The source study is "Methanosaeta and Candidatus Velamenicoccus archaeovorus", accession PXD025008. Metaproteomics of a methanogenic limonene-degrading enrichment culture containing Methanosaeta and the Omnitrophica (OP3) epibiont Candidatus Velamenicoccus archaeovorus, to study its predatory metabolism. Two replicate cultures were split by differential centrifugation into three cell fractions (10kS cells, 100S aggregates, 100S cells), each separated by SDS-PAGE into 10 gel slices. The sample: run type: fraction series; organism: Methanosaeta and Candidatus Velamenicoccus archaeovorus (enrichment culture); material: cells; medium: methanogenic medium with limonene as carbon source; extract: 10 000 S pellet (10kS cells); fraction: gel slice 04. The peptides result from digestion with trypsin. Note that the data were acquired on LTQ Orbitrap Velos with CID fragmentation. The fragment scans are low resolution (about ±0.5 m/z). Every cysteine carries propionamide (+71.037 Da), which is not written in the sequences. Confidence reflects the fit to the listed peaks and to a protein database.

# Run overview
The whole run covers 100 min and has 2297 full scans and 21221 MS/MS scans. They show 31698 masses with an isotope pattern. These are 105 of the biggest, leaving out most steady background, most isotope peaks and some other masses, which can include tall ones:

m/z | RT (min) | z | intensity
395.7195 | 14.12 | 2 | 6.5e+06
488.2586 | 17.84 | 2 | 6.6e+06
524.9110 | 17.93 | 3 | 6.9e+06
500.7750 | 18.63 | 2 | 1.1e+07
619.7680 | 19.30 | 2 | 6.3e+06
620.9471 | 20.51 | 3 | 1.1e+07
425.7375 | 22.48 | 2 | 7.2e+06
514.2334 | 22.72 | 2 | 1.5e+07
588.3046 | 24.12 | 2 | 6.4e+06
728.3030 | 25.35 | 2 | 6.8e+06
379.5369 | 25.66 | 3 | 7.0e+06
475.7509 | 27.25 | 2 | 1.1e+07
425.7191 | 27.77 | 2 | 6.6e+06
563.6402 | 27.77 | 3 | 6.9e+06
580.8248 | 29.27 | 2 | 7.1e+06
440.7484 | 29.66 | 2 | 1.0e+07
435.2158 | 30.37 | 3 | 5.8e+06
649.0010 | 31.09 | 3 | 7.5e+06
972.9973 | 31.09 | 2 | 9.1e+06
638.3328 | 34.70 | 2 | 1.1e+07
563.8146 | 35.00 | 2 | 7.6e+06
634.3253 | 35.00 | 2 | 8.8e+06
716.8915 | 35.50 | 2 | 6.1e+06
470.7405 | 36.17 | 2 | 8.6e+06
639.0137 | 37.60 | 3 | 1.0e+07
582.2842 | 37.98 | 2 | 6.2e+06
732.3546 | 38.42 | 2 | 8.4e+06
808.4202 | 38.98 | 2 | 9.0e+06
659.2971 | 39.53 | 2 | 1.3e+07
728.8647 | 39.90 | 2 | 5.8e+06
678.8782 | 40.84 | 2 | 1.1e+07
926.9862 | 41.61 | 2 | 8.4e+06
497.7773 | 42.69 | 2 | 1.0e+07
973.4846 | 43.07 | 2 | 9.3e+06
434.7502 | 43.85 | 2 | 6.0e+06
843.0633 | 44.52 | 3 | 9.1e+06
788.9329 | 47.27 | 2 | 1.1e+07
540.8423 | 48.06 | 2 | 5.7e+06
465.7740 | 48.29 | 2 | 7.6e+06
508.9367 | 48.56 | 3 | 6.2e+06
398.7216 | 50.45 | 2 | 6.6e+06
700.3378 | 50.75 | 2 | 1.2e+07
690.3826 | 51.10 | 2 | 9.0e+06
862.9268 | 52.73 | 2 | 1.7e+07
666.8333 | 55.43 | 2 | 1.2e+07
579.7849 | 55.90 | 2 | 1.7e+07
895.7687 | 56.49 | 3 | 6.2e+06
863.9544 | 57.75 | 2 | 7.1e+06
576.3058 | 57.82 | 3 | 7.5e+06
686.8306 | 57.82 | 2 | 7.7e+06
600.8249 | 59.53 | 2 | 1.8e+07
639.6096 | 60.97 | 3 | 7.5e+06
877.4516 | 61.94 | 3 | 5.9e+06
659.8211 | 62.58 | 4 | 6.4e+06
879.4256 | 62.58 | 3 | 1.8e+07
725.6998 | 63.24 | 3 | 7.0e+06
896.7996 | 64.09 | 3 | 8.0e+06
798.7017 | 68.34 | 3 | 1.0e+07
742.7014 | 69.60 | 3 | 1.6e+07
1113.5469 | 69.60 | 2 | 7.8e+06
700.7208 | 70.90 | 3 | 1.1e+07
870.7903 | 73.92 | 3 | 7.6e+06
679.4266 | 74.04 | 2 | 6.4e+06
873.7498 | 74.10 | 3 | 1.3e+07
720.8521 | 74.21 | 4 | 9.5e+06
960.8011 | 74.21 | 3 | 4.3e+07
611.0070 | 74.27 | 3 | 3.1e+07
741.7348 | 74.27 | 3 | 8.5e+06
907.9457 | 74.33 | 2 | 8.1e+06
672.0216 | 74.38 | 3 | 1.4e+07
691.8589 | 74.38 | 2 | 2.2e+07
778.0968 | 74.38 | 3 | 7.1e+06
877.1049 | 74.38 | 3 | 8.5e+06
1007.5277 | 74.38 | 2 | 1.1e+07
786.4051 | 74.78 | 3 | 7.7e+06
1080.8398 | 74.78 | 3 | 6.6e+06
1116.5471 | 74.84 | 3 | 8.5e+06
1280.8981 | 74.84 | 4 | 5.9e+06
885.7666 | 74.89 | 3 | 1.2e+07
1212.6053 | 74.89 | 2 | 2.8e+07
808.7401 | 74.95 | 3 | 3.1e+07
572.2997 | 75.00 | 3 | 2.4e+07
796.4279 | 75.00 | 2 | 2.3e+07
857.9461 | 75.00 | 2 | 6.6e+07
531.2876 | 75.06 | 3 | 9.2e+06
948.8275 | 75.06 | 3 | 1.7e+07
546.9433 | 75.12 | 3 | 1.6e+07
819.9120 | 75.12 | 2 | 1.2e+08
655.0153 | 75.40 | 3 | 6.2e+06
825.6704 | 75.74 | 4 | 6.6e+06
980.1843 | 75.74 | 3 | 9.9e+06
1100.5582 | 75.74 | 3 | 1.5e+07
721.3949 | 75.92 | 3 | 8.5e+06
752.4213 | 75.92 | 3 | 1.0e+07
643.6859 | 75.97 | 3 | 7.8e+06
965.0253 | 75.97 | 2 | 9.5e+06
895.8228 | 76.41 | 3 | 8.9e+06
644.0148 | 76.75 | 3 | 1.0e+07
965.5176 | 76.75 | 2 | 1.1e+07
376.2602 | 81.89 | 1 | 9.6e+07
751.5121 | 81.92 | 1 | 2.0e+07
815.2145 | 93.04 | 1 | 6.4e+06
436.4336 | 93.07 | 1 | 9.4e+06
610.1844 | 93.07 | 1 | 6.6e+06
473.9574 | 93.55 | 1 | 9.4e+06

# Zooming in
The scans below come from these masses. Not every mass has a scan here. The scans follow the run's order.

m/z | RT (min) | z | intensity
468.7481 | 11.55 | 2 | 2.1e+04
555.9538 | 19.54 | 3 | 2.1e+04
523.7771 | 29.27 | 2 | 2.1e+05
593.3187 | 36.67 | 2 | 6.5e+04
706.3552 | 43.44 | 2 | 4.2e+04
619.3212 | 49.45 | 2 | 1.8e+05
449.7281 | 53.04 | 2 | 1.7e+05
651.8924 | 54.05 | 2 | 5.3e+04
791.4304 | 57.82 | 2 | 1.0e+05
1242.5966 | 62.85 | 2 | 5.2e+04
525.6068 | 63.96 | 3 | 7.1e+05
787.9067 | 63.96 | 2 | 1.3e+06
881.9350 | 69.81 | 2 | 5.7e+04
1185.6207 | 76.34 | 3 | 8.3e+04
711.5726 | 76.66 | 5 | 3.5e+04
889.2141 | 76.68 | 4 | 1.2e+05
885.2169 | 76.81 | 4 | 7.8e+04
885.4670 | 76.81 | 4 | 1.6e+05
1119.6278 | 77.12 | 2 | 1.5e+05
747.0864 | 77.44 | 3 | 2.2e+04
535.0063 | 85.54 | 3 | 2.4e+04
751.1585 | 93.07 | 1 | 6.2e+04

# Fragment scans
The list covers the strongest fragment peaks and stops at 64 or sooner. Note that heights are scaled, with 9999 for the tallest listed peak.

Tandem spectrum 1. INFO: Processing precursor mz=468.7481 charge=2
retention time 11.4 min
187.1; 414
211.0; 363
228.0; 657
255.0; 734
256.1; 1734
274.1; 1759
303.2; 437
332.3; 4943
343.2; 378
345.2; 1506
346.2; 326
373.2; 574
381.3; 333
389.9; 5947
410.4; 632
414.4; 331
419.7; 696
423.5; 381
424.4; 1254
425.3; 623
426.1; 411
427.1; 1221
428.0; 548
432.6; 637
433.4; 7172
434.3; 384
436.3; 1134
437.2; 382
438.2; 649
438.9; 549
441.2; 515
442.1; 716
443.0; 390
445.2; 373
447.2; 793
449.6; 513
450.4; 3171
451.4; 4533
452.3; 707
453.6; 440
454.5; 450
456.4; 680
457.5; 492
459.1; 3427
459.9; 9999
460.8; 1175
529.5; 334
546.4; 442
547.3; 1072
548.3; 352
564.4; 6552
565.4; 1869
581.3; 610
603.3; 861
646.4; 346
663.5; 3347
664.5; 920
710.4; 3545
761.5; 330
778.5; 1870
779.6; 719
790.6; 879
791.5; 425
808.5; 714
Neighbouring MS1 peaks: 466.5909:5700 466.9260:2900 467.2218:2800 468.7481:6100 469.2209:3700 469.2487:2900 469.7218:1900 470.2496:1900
Ions assigned:
450.4,y3
564.4,y4
663.5,y5
332.3,y5 2+
778.5,y6
389.9,y6 2+
433.4,y7 2+
274.1,b3
373.2,b4
790.6,b7
546.4,y4-H2O
547.3,y4-NH3
646.4,y5-NH3
761.5,y6-NH3
424.4,y7-H2O 2+
256.1,b3-H2O
345.2,a4
459.9,parent-H2O 2+
548.3,y4-NH3 isotope
565.4,y4 isotope
664.5,y5 isotope
779.6,y6 isotope
791.5,b7 isotope
Peptide matches:
- ASDVNFRK [0.99]

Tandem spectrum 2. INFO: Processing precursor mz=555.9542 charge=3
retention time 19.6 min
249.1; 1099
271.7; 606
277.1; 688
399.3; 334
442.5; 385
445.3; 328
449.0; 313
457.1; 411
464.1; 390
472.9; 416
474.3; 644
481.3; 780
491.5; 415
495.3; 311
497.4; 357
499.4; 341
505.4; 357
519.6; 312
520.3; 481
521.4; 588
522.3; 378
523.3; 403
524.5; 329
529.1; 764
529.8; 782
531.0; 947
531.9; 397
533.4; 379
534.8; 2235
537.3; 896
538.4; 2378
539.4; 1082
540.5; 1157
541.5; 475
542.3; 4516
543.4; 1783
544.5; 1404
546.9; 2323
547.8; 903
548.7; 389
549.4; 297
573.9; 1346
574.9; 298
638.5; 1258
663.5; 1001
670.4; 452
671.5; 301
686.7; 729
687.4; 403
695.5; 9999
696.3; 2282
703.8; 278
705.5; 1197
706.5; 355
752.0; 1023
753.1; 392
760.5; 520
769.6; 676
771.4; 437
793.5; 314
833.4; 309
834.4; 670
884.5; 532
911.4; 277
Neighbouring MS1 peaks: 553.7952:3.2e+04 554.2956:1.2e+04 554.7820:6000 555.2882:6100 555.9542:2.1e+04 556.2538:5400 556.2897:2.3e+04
Ions assigned:
445.3,y4
542.3,y5
834.4,y7
499.4,b4
705.5,y6 or y12 2+
543.4,y5 isotope
Peptide matches:
- KKIEEGM[Oxidation]EYPGQIK [0.99]

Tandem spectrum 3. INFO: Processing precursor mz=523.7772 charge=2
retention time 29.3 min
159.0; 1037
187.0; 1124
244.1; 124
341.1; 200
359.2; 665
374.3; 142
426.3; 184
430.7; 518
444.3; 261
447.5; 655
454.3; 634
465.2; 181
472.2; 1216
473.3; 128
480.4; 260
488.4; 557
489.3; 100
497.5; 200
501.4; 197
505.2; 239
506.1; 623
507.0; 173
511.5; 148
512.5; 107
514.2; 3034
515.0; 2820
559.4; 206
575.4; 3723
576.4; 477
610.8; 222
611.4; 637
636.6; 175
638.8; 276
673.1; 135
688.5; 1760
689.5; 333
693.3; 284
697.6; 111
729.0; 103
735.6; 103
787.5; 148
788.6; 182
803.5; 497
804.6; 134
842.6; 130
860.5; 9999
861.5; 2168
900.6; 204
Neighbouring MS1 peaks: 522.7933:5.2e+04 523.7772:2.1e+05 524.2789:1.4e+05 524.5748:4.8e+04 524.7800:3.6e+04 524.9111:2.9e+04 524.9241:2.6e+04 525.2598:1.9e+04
Ions assigned:
374.3,y3
488.4,y4
575.4,y5
688.5,y6
803.5,y7
860.5,y8
430.7,y8 2+
480.4,y9 2+
187.0,b2
359.2,b4
472.2,b5
559.4,b6
900.6,b9
454.3,b5-H2O
159.0,a2
444.3,a5
515.0,parent-H2O 2+
473.3,b5 isotope
489.3,y4 isotope
576.4,y5 isotope
689.5,y6 isotope
804.6,y7 isotope
861.5,y8 isotope
Peptide matches:
- SVGDISNNLK [0.99]

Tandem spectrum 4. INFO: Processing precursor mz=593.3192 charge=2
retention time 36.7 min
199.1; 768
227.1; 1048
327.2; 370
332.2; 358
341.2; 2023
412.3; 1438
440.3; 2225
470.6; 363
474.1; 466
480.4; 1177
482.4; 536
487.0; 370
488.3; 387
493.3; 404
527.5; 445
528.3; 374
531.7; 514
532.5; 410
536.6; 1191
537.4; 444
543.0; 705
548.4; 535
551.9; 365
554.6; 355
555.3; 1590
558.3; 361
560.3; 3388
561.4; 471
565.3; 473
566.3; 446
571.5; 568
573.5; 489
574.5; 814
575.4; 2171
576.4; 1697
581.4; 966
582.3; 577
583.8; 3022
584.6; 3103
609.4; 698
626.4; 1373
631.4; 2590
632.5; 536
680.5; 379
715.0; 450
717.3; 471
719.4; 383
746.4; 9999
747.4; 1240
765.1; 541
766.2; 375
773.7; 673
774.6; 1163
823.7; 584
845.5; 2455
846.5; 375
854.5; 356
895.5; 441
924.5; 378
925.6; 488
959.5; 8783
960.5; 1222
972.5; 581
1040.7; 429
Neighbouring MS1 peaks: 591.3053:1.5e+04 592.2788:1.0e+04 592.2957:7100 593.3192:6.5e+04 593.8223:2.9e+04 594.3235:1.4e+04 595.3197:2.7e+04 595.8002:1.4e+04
Ions assigned:
332.2,y3
560.3,y5
631.4,y6
746.4,y7
845.5,y8
959.5,y9
480.4,y9 2+
227.1,b2
341.2,b3
440.3,b4
555.3,b5
626.4,b6
854.5,b8
925.6,b9
609.4,b6-NH3
199.1,a2
412.3,a4
584.6,parent-H2O 2+
561.4,y5 isotope
632.5,y6 isotope
747.4,y7 isotope
846.5,y8 isotope
960.5,y9 isotope
Peptide matches:
- ILNVDAPMANK [0.99]

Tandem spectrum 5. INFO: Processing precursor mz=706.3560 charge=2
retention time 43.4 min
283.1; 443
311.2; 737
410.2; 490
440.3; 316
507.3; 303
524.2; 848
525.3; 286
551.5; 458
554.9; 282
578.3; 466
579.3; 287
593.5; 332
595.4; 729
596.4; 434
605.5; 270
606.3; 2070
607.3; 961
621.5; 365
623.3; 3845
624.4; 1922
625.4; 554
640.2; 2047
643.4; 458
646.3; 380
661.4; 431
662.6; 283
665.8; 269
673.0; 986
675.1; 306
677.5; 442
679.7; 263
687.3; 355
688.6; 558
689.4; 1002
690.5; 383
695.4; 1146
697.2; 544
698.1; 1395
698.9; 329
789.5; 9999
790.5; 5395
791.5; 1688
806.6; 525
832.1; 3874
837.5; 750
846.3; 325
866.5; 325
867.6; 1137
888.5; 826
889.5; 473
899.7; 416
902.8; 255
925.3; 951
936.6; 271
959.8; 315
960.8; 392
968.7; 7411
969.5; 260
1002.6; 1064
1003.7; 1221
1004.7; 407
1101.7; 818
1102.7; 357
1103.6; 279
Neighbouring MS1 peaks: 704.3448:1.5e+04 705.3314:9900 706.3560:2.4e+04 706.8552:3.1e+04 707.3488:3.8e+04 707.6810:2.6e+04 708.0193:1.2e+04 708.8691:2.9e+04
Ions assigned: -
Peptide matches: unassigned

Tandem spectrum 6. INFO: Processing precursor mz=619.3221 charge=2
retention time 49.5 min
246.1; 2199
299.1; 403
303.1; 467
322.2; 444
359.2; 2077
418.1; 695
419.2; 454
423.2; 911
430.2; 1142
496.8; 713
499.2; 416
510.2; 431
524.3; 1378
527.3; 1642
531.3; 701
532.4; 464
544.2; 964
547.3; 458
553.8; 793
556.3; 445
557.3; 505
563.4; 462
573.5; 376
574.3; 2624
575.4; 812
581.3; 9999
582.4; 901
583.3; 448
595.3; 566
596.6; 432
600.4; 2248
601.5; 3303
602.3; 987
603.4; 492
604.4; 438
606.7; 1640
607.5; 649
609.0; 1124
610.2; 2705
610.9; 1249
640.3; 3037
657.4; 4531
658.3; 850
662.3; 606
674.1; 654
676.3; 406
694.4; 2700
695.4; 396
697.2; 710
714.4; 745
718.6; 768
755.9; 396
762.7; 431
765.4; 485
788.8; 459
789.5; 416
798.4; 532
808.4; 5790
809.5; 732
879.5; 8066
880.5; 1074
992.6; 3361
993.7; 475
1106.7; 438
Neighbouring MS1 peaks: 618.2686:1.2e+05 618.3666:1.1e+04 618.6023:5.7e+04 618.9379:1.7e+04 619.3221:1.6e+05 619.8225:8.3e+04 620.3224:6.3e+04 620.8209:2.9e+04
Ions assigned:
322.2,y2
423.2,y3
524.3,y4
581.3,y5
694.4,y6
808.4,y7
879.5,y8
992.6,y9
496.8,y9 2+
1106.7,y10
553.8,y10 2+
246.1,b2
359.2,b3
430.2,b4
544.2,b5
657.4,b6
714.4,b7
676.3,y6-H2O
527.3,b5-NH3
697.2,b7-NH3
798.4,b8-NH3
610.2,parent-H2O 2+
582.4,y5 isotope
658.3,b6 isotope
695.4,y6 isotope
809.5,y7 isotope
880.5,y8 isotope
993.7,y9 isotope
Peptide matches:
- MNIANIGTTFR [0.99]

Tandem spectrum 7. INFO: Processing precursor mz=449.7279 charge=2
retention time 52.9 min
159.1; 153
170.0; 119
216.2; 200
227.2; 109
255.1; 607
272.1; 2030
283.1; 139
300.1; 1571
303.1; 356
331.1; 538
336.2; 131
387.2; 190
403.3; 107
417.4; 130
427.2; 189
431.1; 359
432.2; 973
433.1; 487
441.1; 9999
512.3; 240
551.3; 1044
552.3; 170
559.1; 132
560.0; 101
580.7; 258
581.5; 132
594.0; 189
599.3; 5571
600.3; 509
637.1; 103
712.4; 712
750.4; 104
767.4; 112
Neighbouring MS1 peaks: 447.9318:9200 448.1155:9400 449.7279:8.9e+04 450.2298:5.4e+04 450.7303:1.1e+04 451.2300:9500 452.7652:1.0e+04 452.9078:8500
Ions assigned:
512.3,y4
599.3,y5
712.4,y6
216.2,y2-H2O
272.1,a2
300.1,b2 or y5 2+
441.1,parent-H2O 2+
600.3,y5 isotope
Peptide matches:
- WLSFMSK [0.98]

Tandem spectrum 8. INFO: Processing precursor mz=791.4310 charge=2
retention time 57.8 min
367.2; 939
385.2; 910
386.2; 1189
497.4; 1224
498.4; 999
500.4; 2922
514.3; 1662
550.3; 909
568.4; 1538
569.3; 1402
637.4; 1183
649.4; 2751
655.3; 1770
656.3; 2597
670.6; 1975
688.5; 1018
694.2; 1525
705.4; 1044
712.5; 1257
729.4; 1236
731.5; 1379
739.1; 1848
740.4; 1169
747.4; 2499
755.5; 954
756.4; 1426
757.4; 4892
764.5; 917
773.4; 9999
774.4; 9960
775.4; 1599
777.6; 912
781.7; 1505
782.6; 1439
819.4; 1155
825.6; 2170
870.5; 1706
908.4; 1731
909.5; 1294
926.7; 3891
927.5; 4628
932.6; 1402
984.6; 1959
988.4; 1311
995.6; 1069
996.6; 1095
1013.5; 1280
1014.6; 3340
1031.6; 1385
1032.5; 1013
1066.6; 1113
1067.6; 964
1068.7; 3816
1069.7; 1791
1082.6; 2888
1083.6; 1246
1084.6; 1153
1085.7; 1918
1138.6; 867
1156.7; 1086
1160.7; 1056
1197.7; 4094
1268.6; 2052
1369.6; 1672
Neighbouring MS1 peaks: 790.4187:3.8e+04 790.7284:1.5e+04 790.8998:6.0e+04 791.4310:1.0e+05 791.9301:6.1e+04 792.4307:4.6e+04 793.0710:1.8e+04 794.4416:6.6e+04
Ions assigned:
385.2,y4
656.3,y7
757.4,y8
870.5,y9
927.5,y10
1014.6,y11
1085.7,y12
1156.7,y13
497.4,b6
568.4,b7
655.3,b8
712.5,b9
825.6,b10
926.7,b11
1013.5,b12
1197.7,b14
1268.6,b15
1369.6,b16
367.2,y4-H2O
1138.6,y13-H2O
550.3,b7-H2O
637.4,b8-H2O
908.4,b11-H2O
995.6,b12-H2O
1066.6,b13-H2O
909.5,b11-H2O isotope
Peptide matches:
- AAVLAAASGITSAIATGH [0.99]

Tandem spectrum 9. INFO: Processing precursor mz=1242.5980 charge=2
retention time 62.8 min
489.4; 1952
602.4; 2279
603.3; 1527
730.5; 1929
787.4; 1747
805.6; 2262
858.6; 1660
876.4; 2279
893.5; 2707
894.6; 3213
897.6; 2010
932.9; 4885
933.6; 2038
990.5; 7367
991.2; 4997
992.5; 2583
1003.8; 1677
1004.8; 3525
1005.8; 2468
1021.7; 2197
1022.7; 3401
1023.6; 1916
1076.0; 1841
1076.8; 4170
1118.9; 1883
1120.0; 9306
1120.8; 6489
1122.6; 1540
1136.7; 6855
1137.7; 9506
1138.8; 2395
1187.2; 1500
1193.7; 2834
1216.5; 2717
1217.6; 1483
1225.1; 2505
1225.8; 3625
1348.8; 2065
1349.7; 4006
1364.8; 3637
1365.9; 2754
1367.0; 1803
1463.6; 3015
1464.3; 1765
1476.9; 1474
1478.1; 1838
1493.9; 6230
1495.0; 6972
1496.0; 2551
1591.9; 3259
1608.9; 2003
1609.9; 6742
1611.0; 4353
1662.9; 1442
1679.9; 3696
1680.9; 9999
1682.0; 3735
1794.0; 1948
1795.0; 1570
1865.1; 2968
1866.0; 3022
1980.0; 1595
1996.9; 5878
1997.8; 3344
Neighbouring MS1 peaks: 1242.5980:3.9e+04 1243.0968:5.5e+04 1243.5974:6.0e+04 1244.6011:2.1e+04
Ions assigned:
489.4,y4
602.4,y5
730.5,y6
893.5,y7
1021.7,y8
1136.7,y9
1364.8,y11
1493.9,y12
1608.9,y13
1679.9,y14
932.9,y16 2+
990.5,y17 2+
1076.0,y19 2+
1120.0,y20 2+
805.6,b8
876.4,b9
1120.8,b11
1348.8,b13
1463.6,b14
1591.9,b15
1003.8,y8-H2O
1476.9,y12-NH3
1662.9,y14-NH3
787.4,b8-H2O
858.6,b9-H2O
1865.1,b17-H2O
1365.9,y11 isotope
1495.0,y12 isotope
1866.0,b17-H2O isotope
Peptide matches:
- VFSGDDALADEIDDQYKIDINK [0.99]

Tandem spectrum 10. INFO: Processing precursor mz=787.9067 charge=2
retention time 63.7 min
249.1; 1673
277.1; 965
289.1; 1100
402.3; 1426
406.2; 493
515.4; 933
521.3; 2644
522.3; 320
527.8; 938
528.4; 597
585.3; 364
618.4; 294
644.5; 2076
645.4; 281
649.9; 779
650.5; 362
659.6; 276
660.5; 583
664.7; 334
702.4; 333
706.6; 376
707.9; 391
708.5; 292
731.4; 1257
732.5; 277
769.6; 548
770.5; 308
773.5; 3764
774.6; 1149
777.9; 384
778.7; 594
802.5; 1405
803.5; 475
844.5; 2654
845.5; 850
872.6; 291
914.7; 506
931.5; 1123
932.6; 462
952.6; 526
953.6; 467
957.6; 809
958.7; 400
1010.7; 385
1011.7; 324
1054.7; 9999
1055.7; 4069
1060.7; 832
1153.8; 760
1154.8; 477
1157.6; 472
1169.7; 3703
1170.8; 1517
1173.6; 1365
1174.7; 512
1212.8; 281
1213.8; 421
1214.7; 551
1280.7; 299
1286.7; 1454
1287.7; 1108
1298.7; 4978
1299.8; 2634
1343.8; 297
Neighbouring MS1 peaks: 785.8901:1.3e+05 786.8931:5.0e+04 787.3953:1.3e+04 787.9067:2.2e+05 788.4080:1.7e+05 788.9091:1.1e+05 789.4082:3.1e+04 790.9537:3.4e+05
Ions assigned:
289.1,y3
402.3,y4
515.4,y5
644.5,y6
773.5,y7
844.5,y8
957.6,y9
1054.7,y10
527.8,y10 2+
1169.7,y11
585.3,y11 2+
1298.7,y12
649.9,y12 2+
706.6,y13 2+
277.1,b2
406.2,b3
521.3,b4
618.4,b5
731.4,b6
802.5,b7
931.5,b8
1060.7,b9
1173.6,b10
1286.7,b11
1343.8,b12
1280.7,y12-H2O
249.1,a2
522.3,b4 isotope
645.4,y6 isotope
732.5,b6 isotope
774.6,y7 isotope
803.5,b7 isotope
845.5,y8 isotope
932.6,b8 isotope
958.7,y9 isotope
1055.7,y10 isotope
1170.8,y11 isotope
1174.7,b10 isotope
1287.7,b11 isotope
1299.8,y12 isotope
Peptide matches:
- YIEDPLAEEIIGGR [0.99]

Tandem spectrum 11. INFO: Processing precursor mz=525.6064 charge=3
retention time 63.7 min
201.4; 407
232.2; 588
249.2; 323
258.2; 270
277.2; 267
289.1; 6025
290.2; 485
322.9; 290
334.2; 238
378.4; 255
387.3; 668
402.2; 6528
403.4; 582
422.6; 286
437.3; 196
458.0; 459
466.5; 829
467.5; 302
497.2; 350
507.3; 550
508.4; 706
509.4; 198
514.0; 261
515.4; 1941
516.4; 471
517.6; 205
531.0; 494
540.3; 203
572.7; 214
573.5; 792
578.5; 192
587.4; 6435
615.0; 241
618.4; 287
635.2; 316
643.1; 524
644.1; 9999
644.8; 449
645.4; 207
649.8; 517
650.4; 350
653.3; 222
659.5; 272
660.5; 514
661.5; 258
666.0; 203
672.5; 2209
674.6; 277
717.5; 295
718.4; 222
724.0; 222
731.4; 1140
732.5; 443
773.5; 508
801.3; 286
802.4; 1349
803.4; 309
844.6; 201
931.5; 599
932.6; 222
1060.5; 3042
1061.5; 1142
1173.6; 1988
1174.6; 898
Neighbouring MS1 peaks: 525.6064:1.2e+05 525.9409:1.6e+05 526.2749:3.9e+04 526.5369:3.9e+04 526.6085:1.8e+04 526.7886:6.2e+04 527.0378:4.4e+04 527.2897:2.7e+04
Same neutral mass as scan 10, in a different charge state and at about the same time. The peaks in common include scan 10's b9, b10, y3, y4, y5, y7, y8 and y12 2+.
Ions assigned:
232.2,y2
289.1,y3
402.2,y4
515.4,y5
258.2,y5 2+
773.5,y7
387.3,y7 2+
844.6,y8
649.8,y12 2+
277.2,b2
618.4,b5
731.4,b6
802.4,b7
931.5,b8
466.5,b8 2+
1060.5,b9
1173.6,b10
587.4,b10 2+
644.1,b11 2+
672.5,b12 2+
249.2,a2
403.4,y4 isotope
516.4,y5 isotope
732.5,b6 isotope
803.4,b7 isotope
932.6,b8 isotope
1061.5,b9 isotope
1174.6,b10 isotope
Peptide matches:
- YIEDPLAEEIIGGR [0.99]

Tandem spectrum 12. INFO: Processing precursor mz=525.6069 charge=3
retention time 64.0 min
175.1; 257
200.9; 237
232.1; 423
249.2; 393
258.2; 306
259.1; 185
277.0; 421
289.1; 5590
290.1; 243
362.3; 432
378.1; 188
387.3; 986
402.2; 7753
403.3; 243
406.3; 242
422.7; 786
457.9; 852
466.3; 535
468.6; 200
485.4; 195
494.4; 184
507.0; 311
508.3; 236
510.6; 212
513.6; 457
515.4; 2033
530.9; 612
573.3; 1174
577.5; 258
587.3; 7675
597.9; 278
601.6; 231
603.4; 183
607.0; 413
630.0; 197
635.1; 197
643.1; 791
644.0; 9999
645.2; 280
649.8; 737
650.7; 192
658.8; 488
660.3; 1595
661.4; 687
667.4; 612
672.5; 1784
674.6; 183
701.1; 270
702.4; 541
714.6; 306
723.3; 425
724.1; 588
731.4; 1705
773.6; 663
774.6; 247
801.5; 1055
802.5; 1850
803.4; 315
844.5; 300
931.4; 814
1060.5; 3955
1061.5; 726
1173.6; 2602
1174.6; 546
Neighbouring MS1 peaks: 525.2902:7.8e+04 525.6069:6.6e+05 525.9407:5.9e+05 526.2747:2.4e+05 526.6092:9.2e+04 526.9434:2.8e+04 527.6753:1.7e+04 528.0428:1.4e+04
Same neutral mass as scan 10, at another charge and at about the same time. Shared peaks include scan 10's b9, b10, y3, y4, y5, y7, y8 and y12 2+.
Ions assigned:
175.1,y1
232.1,y2
289.1,y3
402.2,y4
515.4,y5
258.2,y5 2+
773.6,y7
387.3,y7 2+
844.5,y8
422.7,y8 2+
649.8,y12 2+
277.0,b2
406.3,b3
731.4,b6
802.5,b7
931.4,b8
466.3,b8 2+
1060.5,b9
530.9,b9 2+
1173.6,b10
587.3,b10 2+
644.0,b11 2+
672.5,b12 2+
701.1,b13 2+
249.2,a2
403.3,y4 isotope
774.6,y7 isotope
803.4,b7 isotope
1061.5,b9 isotope
1174.6,b10 isotope
Peptide matches:
- YIEDPLAEEIIGGR [0.99]

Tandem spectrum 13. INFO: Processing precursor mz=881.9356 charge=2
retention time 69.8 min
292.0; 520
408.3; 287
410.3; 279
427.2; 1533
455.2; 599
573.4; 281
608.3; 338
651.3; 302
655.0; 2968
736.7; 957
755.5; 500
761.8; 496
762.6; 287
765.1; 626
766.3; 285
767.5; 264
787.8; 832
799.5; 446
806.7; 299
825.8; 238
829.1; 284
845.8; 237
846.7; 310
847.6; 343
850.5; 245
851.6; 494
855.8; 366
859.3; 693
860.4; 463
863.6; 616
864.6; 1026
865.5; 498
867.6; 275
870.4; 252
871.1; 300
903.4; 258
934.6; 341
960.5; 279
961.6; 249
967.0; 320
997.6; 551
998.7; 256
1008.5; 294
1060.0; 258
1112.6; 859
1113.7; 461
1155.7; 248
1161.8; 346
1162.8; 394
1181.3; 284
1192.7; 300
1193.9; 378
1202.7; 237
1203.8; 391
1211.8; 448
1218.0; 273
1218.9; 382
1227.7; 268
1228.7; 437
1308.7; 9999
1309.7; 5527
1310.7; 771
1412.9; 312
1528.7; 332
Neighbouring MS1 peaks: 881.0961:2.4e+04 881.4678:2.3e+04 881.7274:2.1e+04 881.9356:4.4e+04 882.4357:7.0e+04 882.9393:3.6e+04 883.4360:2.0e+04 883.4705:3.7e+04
Ions assigned:
408.3,y3
608.3,y5
755.5,y6
997.6,y8
1112.6,y9
1211.8,y10
1308.7,y11
655.0,y11 2+
736.7,y12 2+
1528.7,y13
765.1,y13 2+
292.0,b3
455.2,b4
651.3,b6
1008.5,b9
1155.7,b10
427.2,a4
998.7,y8 isotope
1113.7,y9 isotope
1309.7,y11 isotope
Peptide matches:
- AYGYPVDIEFTVNFK [0.99]

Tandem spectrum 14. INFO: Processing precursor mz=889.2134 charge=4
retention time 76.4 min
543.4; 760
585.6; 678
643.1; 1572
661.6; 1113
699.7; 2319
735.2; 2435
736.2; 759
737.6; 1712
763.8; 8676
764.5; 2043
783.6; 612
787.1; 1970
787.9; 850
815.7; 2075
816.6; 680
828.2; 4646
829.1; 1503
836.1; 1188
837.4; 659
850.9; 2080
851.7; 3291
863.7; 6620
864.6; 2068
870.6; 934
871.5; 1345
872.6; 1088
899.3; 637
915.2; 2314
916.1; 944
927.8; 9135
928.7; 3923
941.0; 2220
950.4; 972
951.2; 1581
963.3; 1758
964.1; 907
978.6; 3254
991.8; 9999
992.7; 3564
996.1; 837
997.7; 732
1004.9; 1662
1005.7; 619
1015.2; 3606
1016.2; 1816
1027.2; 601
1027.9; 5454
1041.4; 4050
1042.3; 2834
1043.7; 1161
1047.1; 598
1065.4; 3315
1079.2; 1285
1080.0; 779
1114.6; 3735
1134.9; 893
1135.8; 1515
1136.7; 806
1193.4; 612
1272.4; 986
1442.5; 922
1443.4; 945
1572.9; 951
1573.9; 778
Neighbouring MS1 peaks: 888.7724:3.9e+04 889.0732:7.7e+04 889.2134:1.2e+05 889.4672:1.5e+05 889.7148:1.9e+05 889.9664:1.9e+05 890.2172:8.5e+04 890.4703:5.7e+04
Ions assigned:
543.4,y5
585.6,y11 2+
643.1,y12 2+
699.7,y13 2+
735.2,y14 2+
763.8,y15 2+
828.2,y16 2+
863.7,y17 2+
899.3,y18 2+
927.8,y19 2+
991.8,y21 2+
661.6,y21 3+
1041.4,y22 2+
737.6,b12 2+
1572.9,b13
787.1,b13 2+
815.7,b14 2+
850.9,b15 2+
915.2,b17 2+
950.4,b18 2+
1015.2,b19 2+
1043.7,b20 2+
1079.2,b21 2+
1135.8,b22 2+
1193.4,b23 2+
1272.4,b25 2+
1442.5,b28 2+
963.3,y20 2+ or b8
1573.9,b13 isotope
Peptide matches:
- DVMIFIDELHM[Oxidation]LVGAGAAEGAIDASNILKPALSR [0.65]
- DVM[Oxidation]IFIDELHMLVGAGAAEGAIDASNILKPALSR [0.25]
The peaks do not settle the modification site.

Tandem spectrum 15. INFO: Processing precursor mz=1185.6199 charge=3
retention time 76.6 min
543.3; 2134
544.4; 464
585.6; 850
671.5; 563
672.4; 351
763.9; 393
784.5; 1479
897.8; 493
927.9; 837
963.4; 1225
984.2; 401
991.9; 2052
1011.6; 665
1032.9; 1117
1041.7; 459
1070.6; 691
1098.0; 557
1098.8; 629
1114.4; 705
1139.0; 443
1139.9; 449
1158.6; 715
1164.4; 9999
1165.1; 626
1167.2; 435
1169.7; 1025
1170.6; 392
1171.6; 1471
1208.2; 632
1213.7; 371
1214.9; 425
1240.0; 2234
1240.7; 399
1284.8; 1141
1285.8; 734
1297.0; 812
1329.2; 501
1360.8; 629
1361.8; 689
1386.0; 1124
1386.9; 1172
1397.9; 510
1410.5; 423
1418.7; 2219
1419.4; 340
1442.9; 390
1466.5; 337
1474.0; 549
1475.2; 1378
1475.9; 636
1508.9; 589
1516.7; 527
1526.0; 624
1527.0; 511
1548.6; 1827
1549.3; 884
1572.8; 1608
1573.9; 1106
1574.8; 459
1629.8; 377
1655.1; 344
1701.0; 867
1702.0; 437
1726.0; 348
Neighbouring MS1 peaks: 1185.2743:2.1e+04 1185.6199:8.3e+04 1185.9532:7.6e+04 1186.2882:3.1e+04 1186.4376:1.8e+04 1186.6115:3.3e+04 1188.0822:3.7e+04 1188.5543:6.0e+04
Ions assigned:
543.3,y5
671.5,y6
784.5,y7
1011.6,y9
1098.8,y10
1169.7,y11
585.6,y11 2+
1284.8,y12
1397.9,y13
1526.0,y15
1655.1,y16
1726.0,y17
927.9,y19 2+
991.9,y21 2+
1171.6,y24 2+
1240.0,y25 2+
1418.7,y28 2+
1475.2,y29 2+
1548.6,y30 2+
1213.7,b10
1572.8,b13
1629.8,b14
1701.0,b15
1329.2,b26 2+
1386.0,b27 2+
1508.9,y15-NH3
963.4,b8 or y20 2+
1032.9,y30 3+ or y22-NH3 2+
544.4,y5 isotope
1170.6,y11 isotope
1285.8,y12 isotope
1527.0,y15 isotope
1573.9,b13 isotope
1702.0,b15 isotope
Peptide matches:
- DVMIFIDELHM[Oxidation]LVGAGAAEGAIDASNILKPALSR selected as M+1 [0.65]
- DVMIFIDELHM[Oxidation]LVGAGAAEGAIDASN[Deamidated]ILKPALSR [0.30]
A deamidated peptide is hard to tell from a heavier isotope of the unmodified one.

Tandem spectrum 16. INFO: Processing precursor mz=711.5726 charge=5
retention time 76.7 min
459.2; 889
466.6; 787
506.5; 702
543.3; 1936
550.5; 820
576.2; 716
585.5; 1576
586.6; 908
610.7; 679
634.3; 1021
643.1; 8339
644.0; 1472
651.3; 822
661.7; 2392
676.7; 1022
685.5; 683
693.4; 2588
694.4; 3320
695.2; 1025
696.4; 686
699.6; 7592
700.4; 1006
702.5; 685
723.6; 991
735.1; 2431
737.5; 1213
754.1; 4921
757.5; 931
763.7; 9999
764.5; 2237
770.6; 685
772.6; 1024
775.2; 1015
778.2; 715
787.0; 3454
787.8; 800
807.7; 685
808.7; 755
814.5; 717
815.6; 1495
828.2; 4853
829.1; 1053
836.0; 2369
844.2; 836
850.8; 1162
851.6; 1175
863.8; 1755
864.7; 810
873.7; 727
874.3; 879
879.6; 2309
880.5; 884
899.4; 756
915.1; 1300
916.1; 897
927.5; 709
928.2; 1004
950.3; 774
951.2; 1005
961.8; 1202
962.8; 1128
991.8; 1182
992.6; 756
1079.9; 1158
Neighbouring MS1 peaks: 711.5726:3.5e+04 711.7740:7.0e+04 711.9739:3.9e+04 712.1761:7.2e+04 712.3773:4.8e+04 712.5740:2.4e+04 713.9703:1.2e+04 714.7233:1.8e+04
Ions assigned:
543.3,y5
506.5,y9 2+
585.5,y11 2+
643.1,y12 2+
699.6,y13 2+
735.1,y14 2+
763.7,y15 2+
828.2,y16 2+
863.8,y17 2+
927.5,y19 2+
991.8,y21 2+
694.4,y22 3+
459.2,b4
737.5,b12 2+
787.0,b13 2+
815.6,b14 2+
915.1,b17 2+
950.3,b18 2+
879.6,b16 2+ or y8-H2O
Peptide matches:
- DVMIFIDELHM[Oxidation]LVGAGAAEGAIDASNILKPALSR [0.80]
- DVM[Oxidation]IFIDELHMLVGAGAAEGAIDASNILKPALSR [0.10]
The peaks do not settle the modification site.

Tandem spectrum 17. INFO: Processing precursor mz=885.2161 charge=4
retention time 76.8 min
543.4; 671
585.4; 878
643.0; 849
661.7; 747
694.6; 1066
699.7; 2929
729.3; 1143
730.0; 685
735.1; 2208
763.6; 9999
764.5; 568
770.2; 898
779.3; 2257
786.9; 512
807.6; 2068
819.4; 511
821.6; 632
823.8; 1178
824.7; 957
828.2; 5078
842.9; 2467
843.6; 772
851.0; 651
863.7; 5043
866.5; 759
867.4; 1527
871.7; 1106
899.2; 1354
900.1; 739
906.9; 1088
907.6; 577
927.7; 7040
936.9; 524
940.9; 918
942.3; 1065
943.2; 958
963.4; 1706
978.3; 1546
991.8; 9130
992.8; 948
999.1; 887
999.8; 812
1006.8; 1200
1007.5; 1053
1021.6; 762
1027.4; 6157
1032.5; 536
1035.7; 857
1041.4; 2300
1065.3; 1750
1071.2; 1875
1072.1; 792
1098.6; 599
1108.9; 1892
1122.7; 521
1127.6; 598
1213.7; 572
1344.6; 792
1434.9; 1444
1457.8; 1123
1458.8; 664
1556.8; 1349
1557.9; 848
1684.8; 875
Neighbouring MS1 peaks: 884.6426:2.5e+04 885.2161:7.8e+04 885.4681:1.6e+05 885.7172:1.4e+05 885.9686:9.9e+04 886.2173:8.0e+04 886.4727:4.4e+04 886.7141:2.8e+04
Ions assigned:
543.4,y5
1098.6,y10
585.4,y11 2+
699.7,y13 2+
735.1,y14 2+
763.6,y15 2+
828.2,y16 2+
863.7,y17 2+
899.2,y18 2+
927.7,y19 2+
991.8,y21 2+
661.7,y21 3+
1041.4,y22 2+
694.6,y22 3+
821.6,y25 3+
940.9,y28 3+
978.3,y29 3+
1027.4,y30 3+
1065.3,y31 3+
1108.9,y32 3+
1213.7,b10
1344.6,b11
1457.8,b12
729.3,b12 2+
1556.8,b13
779.3,b13 2+
807.6,b14 2+
1684.8,b15
842.9,b15 2+
871.7,b16 2+
906.9,b17 2+
1006.8,b19 2+
1035.7,b20 2+
1071.2,b21 2+
1127.6,b22 2+
963.4,y20 2+ or b8
1458.8,b12 isotope
1557.9,b13 isotope
Peptide matches:
- DVMIFIDELHMLVGAGAAEGAIDASNILKPALSR [0.99]

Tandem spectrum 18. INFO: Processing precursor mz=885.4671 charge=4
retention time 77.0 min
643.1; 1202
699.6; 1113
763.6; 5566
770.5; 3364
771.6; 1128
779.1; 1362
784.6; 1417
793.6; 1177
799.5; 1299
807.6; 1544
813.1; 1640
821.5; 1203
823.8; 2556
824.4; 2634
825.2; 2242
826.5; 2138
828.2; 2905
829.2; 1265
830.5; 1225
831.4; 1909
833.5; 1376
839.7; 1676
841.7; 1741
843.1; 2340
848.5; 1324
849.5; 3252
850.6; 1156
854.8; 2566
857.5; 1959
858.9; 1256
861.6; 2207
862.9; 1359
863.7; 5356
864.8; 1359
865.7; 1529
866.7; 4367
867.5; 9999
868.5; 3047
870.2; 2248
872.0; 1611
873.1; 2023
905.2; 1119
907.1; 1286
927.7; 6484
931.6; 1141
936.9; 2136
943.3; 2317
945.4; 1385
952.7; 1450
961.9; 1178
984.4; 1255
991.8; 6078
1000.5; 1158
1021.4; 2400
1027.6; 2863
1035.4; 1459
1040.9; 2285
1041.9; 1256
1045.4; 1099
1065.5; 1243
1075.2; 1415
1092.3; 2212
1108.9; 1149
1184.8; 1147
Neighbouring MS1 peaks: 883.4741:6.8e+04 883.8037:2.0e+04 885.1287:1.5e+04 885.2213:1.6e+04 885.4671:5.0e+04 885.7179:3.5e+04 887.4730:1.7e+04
Ions assigned:
784.6,y7
763.6,y15 2+
863.7,y17 2+
927.7,y19 2+
991.8,y21 2+
779.1,b13 2+
807.6,b14 2+
907.1,b17 2+
945.4,b8-H2O
Peptide matches:
- DVMIFIDELHMLVGAGAAEGAIDASNILKPALSR selected as M+1 [0.90]

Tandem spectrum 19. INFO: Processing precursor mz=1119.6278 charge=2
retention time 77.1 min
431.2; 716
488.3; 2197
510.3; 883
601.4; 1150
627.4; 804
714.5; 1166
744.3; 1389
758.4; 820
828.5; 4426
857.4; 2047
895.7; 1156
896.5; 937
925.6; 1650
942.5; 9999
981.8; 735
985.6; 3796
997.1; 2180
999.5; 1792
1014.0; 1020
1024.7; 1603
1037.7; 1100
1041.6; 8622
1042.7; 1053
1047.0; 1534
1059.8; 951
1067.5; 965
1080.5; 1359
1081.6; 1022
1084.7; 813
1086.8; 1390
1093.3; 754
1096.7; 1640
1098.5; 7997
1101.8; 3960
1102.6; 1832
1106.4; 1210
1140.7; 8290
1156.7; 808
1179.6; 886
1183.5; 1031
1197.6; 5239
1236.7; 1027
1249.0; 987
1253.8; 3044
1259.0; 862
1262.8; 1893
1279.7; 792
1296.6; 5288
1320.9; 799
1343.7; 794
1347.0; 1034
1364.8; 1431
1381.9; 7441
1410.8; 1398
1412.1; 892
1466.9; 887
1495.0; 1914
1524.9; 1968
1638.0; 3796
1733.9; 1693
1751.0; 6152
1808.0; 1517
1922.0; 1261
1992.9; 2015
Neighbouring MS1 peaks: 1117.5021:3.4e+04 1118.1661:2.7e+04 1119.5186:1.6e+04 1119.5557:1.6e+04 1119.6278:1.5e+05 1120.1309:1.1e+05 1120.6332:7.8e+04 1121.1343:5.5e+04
Ions assigned:
431.2,y4
488.3,y5
601.4,y6
714.5,y7
828.5,y8
942.5,y9
1041.6,y10
1140.7,y11
1253.8,y12
627.4,y12 2+
1381.9,y13
1495.0,y14
744.3,b7
857.4,b8
985.6,b9
1098.5,b10
1197.6,b11
1296.6,b12
1410.8,b13
1524.9,b14
1638.0,b15
1751.0,b16
1808.0,b17
1922.0,b18
1992.9,b19
925.6,y9-NH3
1236.7,y12-NH3
1364.8,y13-NH3
1080.5,b10-H2O
1179.6,b11-H2O
1279.7,b12-NH3
1733.9,b16-NH3
1042.7,y10 isotope
Peptide matches:
- VMADVDLLQIVVNNLIGNAVK [0.99]

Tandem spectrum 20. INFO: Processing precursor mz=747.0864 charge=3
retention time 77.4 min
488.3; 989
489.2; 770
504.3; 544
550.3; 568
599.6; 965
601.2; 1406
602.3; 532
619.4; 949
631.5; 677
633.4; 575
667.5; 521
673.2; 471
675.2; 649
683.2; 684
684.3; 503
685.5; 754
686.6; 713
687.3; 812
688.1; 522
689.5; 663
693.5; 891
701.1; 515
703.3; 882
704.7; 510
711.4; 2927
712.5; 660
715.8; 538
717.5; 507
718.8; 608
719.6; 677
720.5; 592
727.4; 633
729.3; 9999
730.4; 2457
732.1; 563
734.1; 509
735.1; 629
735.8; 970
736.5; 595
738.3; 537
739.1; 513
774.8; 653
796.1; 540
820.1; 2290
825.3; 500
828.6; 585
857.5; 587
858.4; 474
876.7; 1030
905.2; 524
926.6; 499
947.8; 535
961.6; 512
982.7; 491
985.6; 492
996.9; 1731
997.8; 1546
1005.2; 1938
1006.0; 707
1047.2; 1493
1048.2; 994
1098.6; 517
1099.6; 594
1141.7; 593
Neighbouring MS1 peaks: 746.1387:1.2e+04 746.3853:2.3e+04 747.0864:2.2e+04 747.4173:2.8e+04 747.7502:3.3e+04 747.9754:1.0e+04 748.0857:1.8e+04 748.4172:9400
Relative to scan 19, the neutral mass is about 1.00 Da heavier. The peaks in common include scan 19's b8, b9, b10, y5, y6 and y8.
Ions assigned:
488.3,y5
601.2,y6
828.6,y8
1141.7,y11
1005.2,y19 2+
857.5,b8
985.6,b9
1098.6,b10
599.6,b11 2+
820.1,b15 2+
876.7,b16 2+
1047.2,b20 2+
602.3,y6 isotope
Peptide matches:
- VMADVDLLQIVVN[Deamidated]NLIGNAVK [0.70]
- VMADVDLLQIVVNN[Deamidated]LIGNAVK [0.15]
The peaks do not settle the modification site.

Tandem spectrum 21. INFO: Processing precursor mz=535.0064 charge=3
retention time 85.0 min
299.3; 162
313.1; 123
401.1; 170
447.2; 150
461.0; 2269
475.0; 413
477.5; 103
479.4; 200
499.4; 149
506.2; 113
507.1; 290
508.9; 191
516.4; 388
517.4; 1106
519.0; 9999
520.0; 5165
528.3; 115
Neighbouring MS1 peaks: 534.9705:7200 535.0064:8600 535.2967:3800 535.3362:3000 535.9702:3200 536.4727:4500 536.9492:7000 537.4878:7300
Ions assigned: -
Peptide matches: unassigned

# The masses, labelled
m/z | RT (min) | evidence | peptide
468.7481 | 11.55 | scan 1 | ASDVNFRK
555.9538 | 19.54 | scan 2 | KKIEEGM[Oxidation]EYPGQIK
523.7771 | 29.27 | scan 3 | SVGDISNNLK
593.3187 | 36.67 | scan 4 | ILNVDAPMANK
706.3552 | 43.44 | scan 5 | unlabelled
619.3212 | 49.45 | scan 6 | MNIANIGTTFR
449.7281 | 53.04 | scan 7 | WLSFMSK
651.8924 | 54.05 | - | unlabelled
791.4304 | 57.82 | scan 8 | AAVLAAASGITSAIATGH
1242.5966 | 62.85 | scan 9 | VFSGDDALADEIDDQYKIDINK
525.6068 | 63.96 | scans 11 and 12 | YIEDPLAEEIIGGR
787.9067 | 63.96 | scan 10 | YIEDPLAEEIIGGR
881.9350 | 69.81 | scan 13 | AYGYPVDIEFTVNFK
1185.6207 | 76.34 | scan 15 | DVMIFIDELHM[Oxidation]LVGAGAAEGAIDASNILKPALSR selected as M+1 (uncertain)
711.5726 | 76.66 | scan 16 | DVMIFIDELHM[Oxidation]LVGAGAAEGAIDASNILKPALSR (site uncertain)
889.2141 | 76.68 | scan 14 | DVMIFIDELHM[Oxidation]LVGAGAAEGAIDASNILKPALSR (site uncertain)
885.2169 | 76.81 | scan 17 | DVMIFIDELHMLVGAGAAEGAIDASNILKPALSR
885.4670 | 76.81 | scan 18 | DVMIFIDELHMLVGAGAAEGAIDASNILKPALSR selected as M+1
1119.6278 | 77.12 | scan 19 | VMADVDLLQIVVNNLIGNAVK
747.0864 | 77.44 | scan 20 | VMADVDLLQIVVN[Deamidated]NLIGNAVK (site uncertain)
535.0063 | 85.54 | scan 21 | unlabelled
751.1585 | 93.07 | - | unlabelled